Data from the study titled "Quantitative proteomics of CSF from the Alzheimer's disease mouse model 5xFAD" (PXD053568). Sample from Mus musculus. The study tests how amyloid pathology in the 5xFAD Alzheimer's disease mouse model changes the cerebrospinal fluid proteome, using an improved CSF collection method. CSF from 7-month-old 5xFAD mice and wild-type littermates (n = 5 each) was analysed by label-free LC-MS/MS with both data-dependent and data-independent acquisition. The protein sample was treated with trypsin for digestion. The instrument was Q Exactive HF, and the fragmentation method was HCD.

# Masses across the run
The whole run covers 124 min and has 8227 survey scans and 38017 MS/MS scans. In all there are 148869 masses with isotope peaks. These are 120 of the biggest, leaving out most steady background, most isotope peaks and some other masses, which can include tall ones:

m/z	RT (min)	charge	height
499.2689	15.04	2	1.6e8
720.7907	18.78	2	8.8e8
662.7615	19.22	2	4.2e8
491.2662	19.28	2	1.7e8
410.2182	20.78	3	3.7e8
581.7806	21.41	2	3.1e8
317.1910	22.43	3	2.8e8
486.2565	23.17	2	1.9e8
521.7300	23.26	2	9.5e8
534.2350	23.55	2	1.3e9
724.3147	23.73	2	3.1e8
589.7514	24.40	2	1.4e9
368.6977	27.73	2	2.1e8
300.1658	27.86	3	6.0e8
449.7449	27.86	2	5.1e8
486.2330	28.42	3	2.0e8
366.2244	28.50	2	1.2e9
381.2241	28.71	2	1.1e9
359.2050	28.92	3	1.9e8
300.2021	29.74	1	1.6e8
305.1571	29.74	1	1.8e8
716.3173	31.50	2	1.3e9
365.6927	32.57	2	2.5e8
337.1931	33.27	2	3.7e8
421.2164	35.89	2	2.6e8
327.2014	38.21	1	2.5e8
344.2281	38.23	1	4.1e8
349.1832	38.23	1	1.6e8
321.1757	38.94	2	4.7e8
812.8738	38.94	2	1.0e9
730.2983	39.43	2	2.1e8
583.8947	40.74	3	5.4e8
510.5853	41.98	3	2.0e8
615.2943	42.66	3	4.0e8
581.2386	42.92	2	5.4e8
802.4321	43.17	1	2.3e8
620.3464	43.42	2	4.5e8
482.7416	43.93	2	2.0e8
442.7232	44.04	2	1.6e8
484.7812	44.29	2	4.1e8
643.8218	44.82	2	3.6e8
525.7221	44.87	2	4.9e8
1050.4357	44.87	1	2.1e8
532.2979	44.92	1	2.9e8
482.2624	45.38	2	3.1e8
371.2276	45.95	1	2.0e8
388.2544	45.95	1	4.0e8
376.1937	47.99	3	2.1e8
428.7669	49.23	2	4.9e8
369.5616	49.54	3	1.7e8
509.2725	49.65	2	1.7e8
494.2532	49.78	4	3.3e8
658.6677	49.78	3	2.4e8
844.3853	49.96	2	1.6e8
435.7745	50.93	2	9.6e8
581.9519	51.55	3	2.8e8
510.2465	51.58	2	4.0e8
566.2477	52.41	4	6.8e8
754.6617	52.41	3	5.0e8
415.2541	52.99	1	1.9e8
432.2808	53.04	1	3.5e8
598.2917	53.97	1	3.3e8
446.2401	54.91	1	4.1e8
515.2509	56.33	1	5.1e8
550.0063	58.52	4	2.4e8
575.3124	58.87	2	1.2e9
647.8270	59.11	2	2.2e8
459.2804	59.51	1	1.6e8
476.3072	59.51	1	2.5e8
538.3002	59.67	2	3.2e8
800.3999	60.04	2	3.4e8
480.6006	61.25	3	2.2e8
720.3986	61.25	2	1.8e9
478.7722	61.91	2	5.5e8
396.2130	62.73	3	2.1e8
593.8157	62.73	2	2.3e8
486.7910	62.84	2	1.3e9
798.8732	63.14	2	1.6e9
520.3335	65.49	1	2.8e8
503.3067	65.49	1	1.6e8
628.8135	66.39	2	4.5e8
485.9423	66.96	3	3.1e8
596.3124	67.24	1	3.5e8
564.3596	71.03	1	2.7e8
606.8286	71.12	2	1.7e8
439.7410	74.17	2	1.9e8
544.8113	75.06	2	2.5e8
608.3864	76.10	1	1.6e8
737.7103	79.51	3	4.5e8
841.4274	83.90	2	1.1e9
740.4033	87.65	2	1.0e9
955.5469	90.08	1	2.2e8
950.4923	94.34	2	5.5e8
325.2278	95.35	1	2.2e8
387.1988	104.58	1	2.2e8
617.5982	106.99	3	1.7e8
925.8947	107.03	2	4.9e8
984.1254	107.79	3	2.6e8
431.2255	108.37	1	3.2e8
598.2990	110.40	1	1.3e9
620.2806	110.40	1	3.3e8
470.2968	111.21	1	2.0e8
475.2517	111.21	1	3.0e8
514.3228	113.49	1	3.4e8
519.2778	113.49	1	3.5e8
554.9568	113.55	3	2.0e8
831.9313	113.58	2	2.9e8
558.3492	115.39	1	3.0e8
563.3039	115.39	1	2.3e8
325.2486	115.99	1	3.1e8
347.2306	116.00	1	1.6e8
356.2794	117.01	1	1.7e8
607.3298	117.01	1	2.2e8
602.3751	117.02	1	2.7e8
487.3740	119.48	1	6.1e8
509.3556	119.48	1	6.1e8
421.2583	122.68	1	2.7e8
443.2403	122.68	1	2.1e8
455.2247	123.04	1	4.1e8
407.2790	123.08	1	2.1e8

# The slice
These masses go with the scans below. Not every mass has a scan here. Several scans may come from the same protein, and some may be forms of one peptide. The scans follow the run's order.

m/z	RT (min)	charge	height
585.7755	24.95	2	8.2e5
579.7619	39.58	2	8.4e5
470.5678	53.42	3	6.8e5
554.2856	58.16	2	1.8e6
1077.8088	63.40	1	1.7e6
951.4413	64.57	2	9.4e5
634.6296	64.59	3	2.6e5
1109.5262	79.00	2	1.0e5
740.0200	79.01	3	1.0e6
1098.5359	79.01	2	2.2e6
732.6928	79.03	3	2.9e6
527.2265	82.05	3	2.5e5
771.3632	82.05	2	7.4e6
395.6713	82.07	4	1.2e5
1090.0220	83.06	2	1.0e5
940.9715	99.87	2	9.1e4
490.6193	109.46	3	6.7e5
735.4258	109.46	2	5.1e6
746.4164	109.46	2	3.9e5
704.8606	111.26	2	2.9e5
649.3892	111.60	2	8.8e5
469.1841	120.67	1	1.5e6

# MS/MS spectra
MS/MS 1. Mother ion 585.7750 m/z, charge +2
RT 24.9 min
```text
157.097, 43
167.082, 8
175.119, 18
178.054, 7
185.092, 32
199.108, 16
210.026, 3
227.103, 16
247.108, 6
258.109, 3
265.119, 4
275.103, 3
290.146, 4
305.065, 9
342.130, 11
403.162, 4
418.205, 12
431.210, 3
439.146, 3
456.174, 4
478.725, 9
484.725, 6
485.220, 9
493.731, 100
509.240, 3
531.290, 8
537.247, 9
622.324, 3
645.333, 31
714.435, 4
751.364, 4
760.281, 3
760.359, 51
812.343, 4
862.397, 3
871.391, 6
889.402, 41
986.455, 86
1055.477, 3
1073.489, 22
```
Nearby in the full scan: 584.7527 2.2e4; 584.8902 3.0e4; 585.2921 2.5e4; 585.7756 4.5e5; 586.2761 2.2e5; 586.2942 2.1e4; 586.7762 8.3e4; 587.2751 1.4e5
Peptide: PSPEDNIQDR, secure
Assignments: y1 at 175.119; y2 at 290.146; y3 at 418.205; y4 at 531.290; y5 at 645.333; y6 at 760.359; y7 at 889.402; y8 at 986.455; y8++ at 493.731; y9 at 1073.489; y9++ at 537.247; b2 at 185.092; y7-H2O at 871.391; y8-H2O++ at 484.725; y8-NH3++ at 485.220; y9-H2O at 1055.477; b2-H2O at 167.082; a2 at 157.097; int. PE-CO at 199.108; int. PE at 227.103; int. PED at 342.130; int. PEDN at 456.174

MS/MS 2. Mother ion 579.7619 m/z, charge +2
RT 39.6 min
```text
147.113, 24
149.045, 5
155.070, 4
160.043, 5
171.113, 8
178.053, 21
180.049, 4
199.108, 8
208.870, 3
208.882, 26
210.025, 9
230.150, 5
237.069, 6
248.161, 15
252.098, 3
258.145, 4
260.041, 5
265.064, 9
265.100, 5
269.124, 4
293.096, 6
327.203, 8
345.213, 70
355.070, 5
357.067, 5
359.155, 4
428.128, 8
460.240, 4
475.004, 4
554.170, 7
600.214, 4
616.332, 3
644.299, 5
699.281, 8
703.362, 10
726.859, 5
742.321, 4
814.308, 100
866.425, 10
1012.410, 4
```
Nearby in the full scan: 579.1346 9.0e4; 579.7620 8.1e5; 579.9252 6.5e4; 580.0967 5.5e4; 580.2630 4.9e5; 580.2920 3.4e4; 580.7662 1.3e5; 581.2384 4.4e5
Peptide: unidentified

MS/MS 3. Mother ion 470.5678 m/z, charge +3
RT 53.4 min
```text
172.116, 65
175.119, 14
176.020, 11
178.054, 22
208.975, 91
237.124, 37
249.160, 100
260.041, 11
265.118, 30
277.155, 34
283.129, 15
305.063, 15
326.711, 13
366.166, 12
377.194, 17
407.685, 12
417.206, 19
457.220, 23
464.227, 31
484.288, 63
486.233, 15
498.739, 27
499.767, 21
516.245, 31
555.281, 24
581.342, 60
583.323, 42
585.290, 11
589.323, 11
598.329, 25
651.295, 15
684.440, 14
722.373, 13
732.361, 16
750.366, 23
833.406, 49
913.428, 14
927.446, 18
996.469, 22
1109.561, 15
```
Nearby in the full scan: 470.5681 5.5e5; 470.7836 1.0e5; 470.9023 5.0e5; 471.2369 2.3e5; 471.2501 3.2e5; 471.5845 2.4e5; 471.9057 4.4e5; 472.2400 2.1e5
Peptide: IYTFHAHGVTYT, uncertain
Assignments: y2 at 283.129; b2 at 277.155; b8 at 927.446; b8++ at 464.227; y2-H2O at 265.118; y3-H2O at 366.166; b10-H2O at 1109.561; b10-H2O++ at 555.281; a2 at 249.160; int. TFHA at 457.220

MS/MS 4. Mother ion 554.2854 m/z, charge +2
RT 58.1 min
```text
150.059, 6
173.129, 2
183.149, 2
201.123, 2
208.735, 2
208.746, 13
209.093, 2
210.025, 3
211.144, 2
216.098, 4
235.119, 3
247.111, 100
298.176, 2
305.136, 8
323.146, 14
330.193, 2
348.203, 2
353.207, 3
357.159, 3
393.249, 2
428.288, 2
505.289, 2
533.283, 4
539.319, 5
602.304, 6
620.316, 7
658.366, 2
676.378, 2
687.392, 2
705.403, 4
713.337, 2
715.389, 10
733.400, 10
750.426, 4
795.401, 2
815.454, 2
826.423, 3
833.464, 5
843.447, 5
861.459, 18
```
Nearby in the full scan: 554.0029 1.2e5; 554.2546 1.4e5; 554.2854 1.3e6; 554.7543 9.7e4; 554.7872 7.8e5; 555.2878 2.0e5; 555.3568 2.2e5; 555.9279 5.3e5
Peptide: GQHPLSIQPM, secure
Assignments: y1 at 150.059; y2 at 247.111; b3 at 323.146; b5 at 533.283; b6 at 620.316; b7 at 733.400; b8 at 861.459; y3-H2O at 357.159; b3-H2O at 305.136; b6-H2O at 602.304; b7-H2O at 715.389; b8-H2O at 843.447; a5 at 505.289; a7 at 705.403; a8 at 833.464; int. LS-CO at 173.129; int. PL-CO at 183.149; int. LS at 201.123; int. PL at 211.144; int. HP at 235.119; int. PLS at 298.176; int. HPL at 348.203; int. PLSIQ at 539.319

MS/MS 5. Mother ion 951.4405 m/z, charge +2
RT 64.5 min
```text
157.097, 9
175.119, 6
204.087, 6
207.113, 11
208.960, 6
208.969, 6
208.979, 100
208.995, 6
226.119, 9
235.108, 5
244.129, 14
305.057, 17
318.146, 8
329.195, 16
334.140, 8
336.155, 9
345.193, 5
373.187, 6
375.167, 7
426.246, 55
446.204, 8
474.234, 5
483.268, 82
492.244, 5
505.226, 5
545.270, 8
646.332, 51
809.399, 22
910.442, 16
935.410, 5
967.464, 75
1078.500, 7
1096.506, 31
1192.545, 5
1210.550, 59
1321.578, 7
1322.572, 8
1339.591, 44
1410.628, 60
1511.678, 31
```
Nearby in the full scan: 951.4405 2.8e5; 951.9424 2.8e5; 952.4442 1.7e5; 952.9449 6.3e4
Peptide: GVSFTAENEGTYYGPPGR, secure
Assignments: y1 at 175.119; y3 at 329.195; y4 at 426.246; y5 at 483.268; y6 at 646.332; y7 at 809.399; y8 at 910.442; y9 at 967.464; y10 at 1096.506; y11 at 1210.550; y12 at 1339.591; y13 at 1410.628; y14 at 1511.678; b2 at 157.097; b3 at 244.129; b5 at 492.244; b9 at 935.410; y10-H2O at 1078.500; y11-H2O at 1192.545; y12-H2O at 1321.578; y12-NH3 at 1322.572; b3-H2O at 226.119; b4-H2O at 373.187; b5-H2O at 474.234; b6-H2O at 545.270; int. SF-CO at 207.113; int. SF at 235.108; int. YGP at 318.146; int. SFT at 336.155

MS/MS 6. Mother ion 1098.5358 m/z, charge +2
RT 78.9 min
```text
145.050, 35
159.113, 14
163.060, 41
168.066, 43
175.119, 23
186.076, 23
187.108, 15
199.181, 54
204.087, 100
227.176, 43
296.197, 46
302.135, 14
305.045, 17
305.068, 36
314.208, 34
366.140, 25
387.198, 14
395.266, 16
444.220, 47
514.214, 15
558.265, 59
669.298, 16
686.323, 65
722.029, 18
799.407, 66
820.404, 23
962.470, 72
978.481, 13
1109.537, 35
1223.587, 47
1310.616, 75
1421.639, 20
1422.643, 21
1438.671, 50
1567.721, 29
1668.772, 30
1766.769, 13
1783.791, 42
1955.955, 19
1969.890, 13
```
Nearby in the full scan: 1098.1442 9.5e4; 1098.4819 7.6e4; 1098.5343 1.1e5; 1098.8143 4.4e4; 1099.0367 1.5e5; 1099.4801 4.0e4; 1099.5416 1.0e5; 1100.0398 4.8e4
Peptide: LISVDTEQSNFYLQNGPDR, secure
Assignments: y1 at 175.119; y3 at 387.198; y4 at 444.220; y5 at 558.265; y6 at 686.323; y7 at 799.407; y8 at 962.470; y9 at 1109.537; y10 at 1223.587; y11 at 1310.616; y12 at 1438.671; y13 at 1567.721; y14 at 1668.772; y15 at 1783.791; y17 at 1969.890; b2 at 227.176; b3 at 314.208; y6-NH3 at 669.298; y12-NH3 at 1421.639; y15-NH3 at 1766.769; b3-H2O at 296.197; b4-H2O at 395.266; a2 at 199.181; int. SV-CO at 159.113; int. SV at 187.108; int. SVD at 302.135; y12-NH3 isotope at 1422.643

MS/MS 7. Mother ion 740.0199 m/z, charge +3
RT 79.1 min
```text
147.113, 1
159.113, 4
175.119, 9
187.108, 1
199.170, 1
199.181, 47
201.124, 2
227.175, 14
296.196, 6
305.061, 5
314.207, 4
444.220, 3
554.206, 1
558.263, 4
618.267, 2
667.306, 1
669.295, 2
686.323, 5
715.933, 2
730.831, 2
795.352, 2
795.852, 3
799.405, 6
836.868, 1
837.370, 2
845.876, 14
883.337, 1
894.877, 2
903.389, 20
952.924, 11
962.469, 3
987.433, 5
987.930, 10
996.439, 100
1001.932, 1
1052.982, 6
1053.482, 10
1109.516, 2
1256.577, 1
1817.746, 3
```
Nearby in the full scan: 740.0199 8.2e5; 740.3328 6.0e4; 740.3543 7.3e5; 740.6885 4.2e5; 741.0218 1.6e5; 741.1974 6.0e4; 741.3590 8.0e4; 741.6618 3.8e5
Relative to scan 6, the neutral mass is about 21.98 Da heavier. Shared peaks include that scan's b2, b3, y1, y4, y5, y6, y7 and y8.
Peptide: LISVDTEQSNFYLQNGPDR with a sodium ion in place of a proton (+21.982 Da) (unlocalised), probable
Assignments: y1 at 175.119; y4 at 444.220; y5 at 558.263; y6 at 686.323; y7 at 799.405; y8 at 962.469; y13++ at 795.352; y14++ at 845.876; y15++ at 903.389; y16++ at 952.924; y17++ at 996.439; y18++ at 1052.982; b2 at 227.175; b3 at 314.207; b10 at 1109.516; b11 at 1256.577; y6-NH3 at 669.295; y14-H2O++ at 836.868; y14-NH3++ at 837.370; y15-NH3++ at 894.877; y17-H2O++ at 987.433; y17-NH3++ at 987.930; b3-H2O at 296.196; a2 at 199.181; int. SV-CO at 159.113; int. SV at 187.108; int. IS at 201.124; y13++ isotope at 795.852; y18++ isotope at 1053.482

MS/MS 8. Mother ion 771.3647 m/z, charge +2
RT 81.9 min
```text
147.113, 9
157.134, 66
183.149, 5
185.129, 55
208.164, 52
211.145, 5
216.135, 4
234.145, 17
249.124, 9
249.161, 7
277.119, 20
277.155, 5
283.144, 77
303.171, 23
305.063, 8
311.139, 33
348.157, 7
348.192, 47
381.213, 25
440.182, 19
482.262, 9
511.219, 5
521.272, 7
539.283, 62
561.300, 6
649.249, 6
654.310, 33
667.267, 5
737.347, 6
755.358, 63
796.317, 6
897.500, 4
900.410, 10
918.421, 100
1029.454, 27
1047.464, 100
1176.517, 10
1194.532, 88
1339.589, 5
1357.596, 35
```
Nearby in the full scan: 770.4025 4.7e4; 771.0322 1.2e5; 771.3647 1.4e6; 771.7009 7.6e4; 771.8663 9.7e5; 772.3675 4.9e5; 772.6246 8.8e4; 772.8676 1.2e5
Peptide: ALYFEYTDGTFSK, secure
Assignments: y1 at 147.113; y2 at 234.145; y3 at 381.213; y4 at 482.262; y5 at 539.283; y6 at 654.310; y7 at 755.358; y8 at 918.421; y9 at 1047.464; y10 at 1194.532; y11 at 1357.596; b2 at 185.129; b3 at 348.192; y2-H2O at 216.135; y5-H2O at 521.272; y7-H2O at 737.347; y8-H2O at 900.410; y9-H2O at 1029.454; y10-H2O at 1176.517; y11-H2O at 1339.589; a2 at 157.134; int. TF at 249.124; int. LY-CO at 249.161; int. FE at 277.119; int. LY at 277.155; int. YF-CO at 283.144; int. YF at 311.139; int. YFE at 440.182

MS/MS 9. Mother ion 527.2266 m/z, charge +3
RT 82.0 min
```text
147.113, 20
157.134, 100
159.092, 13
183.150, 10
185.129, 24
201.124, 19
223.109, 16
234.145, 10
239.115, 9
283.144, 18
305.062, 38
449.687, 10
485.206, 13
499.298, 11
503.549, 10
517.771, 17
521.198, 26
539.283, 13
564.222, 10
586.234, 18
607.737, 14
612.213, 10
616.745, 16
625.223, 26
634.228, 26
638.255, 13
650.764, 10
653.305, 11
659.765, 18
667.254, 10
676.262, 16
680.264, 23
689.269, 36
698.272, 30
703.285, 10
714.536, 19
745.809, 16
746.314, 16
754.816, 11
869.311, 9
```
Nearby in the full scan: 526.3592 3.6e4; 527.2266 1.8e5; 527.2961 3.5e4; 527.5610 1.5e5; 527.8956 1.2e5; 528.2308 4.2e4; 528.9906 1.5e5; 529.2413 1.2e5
Relative to scan 8, the neutral mass is about 37.94 Da heavier. The peaks in common include scan 8's b2, y1, y2 and y5.
Peptide: ALYFEYTDGTFSK, carrying a calcium ion in place of two protons (+37.947 Da) at an undetermined site, probable
Assignments: y1 at 147.113; y2 at 234.145; y5 at 539.283; y10++ at 616.745; y11++ at 698.272; y12++ at 754.816; y12+++ at 503.549; b2 at 185.129; y10-H2O++ at 607.737; y11-H2O++ at 689.269; y12-H2O++ at 745.809; a2 at 157.134; y12-H2O++ isotope at 746.314

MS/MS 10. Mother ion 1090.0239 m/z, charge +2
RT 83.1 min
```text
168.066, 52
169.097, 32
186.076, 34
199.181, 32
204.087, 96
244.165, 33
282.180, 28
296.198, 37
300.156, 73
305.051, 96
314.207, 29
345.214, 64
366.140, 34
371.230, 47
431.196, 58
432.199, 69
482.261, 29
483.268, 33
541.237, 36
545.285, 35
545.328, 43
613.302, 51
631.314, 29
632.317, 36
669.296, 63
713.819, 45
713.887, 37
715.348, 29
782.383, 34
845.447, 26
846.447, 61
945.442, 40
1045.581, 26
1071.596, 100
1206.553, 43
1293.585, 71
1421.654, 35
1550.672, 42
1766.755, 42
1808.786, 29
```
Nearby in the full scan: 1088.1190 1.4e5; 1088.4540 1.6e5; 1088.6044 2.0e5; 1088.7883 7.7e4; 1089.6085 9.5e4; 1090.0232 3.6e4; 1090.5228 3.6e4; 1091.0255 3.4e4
Compared with scan 6, the neutral mass is about 17.02 Da lighter. Shared peaks include scan 6's b3. Moved by the same mass: that scan's y5 to 541.237, y6 to 669.296, y7 to 782.383, y8 to 945.442, y10 to 1206.553.
Peptide: LISVDTEQSNFYLQN[-17.0265]GPDR, favoured
Assignments: y5 at 541.237; y6 at 669.296; y7 at 782.383; y8 at 945.442; y10 at 1206.553; y11 at 1293.585; y12 at 1421.654; y13 at 1550.672; y15 at 1766.755; b3 at 314.207; b3-H2O at 296.198; a2 at 199.181

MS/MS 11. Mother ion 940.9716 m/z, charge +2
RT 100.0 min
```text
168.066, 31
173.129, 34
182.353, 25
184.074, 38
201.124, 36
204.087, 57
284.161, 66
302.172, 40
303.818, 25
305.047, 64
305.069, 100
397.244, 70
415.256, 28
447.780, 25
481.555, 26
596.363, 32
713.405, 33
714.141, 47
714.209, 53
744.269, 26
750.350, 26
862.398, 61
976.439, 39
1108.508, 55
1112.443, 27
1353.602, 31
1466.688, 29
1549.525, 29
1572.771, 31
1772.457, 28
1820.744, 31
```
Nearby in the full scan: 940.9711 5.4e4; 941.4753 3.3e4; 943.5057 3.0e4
Peptide: SLTLLMNPDTKGTFDVE, probable
Assignments: y12 at 1353.602; y13 at 1466.688; b2 at 201.124; b3 at 302.172; b4 at 415.256; b3-H2O at 284.161; b4-H2O at 397.244; a2 at 173.129

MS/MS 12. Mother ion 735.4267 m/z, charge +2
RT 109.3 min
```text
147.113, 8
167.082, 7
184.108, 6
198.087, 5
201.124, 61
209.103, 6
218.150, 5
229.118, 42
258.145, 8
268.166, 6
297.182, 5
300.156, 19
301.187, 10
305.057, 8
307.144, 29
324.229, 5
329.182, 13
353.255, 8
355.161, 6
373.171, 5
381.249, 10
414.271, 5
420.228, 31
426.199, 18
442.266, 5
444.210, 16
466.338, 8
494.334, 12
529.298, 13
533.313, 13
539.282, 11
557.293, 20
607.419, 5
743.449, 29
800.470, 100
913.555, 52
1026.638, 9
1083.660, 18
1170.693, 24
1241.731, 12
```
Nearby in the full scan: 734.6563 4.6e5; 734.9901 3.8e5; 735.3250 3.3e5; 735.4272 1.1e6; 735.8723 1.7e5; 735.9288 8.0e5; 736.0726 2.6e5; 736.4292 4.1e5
Peptide: DIASGLIGPLILC[+57.0215]K, secure
Assignments: y1 at 147.113; y2 at 307.144; y3 at 420.228; y4 at 533.313; y6 at 743.449; y7 at 800.470; y8 at 913.555; y9 at 1026.638; y10 at 1083.660; y11 at 1170.693; y12 at 1241.731; b2 at 229.118; b3 at 300.156; b5 at 444.210; b6 at 557.293; b5-H2O at 426.199; b6-H2O at 539.282; a2 at 201.124; a6 at 529.298; int. SGL at 258.145; int. IGP at 268.166; int. PLI at 324.229; int. IASG at 329.182; int. LIGP at 381.249

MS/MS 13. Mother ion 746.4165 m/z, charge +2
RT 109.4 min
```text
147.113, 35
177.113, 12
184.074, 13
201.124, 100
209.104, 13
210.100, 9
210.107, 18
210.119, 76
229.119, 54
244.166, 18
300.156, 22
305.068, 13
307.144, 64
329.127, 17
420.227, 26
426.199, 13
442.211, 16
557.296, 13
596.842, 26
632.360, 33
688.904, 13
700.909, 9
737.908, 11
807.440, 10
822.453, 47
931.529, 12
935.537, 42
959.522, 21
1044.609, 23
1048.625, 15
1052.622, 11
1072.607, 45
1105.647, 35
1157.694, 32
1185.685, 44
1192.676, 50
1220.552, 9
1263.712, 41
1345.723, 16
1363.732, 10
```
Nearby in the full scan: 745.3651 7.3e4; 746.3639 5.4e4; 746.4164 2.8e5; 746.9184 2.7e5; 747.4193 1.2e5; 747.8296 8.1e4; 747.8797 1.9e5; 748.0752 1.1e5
Peptide: unidentified

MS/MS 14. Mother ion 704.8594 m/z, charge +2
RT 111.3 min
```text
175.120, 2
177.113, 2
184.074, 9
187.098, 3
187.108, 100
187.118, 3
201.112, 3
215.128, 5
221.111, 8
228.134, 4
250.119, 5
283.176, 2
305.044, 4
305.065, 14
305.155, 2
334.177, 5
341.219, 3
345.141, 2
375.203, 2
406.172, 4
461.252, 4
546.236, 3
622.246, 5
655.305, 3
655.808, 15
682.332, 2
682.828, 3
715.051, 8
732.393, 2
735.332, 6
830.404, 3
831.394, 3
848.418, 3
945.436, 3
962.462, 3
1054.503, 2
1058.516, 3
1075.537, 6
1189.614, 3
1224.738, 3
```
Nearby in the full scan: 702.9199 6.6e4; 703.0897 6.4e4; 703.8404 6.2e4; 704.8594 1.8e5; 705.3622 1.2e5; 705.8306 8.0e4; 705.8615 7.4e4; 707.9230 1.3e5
Peptide: NYQTDIINLFPA, secure
Assignments: y2 at 187.108; y3 at 334.177; b3 at 406.172; b5 at 622.246; b6 at 735.332; b7 at 848.418; b8 at 962.462; b9 at 1075.537; b7-H2O at 830.404; b7-NH3 at 831.394; b8-NH3 at 945.436; b9-NH3 at 1058.516; a2 at 250.119; int. IN at 228.134; int. IIN at 341.219; int. QTD at 345.141; int. NLF at 375.203

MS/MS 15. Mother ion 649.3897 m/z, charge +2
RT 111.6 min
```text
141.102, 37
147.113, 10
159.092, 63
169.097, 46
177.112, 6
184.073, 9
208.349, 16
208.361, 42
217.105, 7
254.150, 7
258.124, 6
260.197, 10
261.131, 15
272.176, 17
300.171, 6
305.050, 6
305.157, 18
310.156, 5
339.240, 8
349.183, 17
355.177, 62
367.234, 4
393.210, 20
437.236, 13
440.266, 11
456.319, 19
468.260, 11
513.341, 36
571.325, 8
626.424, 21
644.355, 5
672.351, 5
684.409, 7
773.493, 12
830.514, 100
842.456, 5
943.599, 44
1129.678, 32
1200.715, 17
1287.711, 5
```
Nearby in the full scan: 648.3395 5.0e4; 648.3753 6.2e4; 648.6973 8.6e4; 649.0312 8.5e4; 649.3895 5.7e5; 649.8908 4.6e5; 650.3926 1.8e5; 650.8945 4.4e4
Peptide: PAWLGFLGPVIK, secure
Assignments: y1 at 147.113; y2 at 260.197; y4 at 456.319; y5 at 513.341; y6 at 626.424; y7 at 773.493; y8 at 830.514; y9 at 943.599; y10 at 1129.678; y11 at 1200.715; b2 at 169.097; b3 at 355.177; b4 at 468.260; b6 at 672.351; b8 at 842.456; a2 at 141.102; a4 at 440.266; a6 at 644.355; int. GPV at 254.150; int. AW at 258.124; int. WL-CO at 272.176; int. WL at 300.171; int. LGPV at 367.234; imm. W at 159.092

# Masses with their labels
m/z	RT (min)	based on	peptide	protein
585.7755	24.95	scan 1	PSPEDNIQDR	Cp
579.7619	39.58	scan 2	no label	-
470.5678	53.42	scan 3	IYTFHAHGVTYT (uncertain)	Cp, if the peptide is right
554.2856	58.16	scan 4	GQHPLSIQPM	Cp
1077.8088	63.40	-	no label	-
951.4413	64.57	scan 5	GVSFTAENEGTYYGPPGR	Cp
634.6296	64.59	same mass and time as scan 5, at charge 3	GVSFTAENEGTYYGPPGR	Cp
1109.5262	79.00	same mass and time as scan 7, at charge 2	LISVDTEQSNFYLQNGPDR, carrying a sodium ion in place of a proton (+21.982 Da) at an undetermined site	Cp
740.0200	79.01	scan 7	LISVDTEQSNFYLQNGPDR plus a sodium ion in place of a proton (+21.982 Da), site not determined	Cp
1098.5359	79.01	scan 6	LISVDTEQSNFYLQNGPDR	Cp
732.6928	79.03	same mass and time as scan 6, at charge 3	LISVDTEQSNFYLQNGPDR	Cp
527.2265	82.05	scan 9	ALYFEYTDGTFSK with a calcium ion in place of two protons (+37.947 Da) (unlocalised)	Cp
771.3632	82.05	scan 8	ALYFEYTDGTFSK	Cp
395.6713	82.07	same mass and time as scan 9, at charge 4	ALYFEYTDGTFSK with a calcium ion in place of two protons (+37.947 Da) (unlocalised)	Cp
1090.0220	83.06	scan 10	LISVDTEQSNFYLQN[-17.0265]GPDR (uncertain)	Cp, if the peptide is right
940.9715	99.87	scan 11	SLTLLMNPDTKGTFDVE	Cp
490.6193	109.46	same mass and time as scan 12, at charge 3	DIASGLIGPLILC[+57.0215]K	Cp
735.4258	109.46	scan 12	DIASGLIGPLILC[+57.0215]K	Cp
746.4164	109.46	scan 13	no label	-
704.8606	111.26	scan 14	NYQTDIINLFPA	Cp
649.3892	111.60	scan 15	PAWLGFLGPVIK	Cp
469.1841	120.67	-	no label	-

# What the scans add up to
- Scans 1, 4, 5, 6, 7, 8, 9, 11, 12, 14 and 15: 9 peptides of Ceruloplasmin (Cp, Q61147). These scans cover residues 44-62, 70-82, 87-98, 187-200, 307-318, 359-368, 468-495 and 677-693 of its 1061 residues. Scans 3 and 10 may belong here too.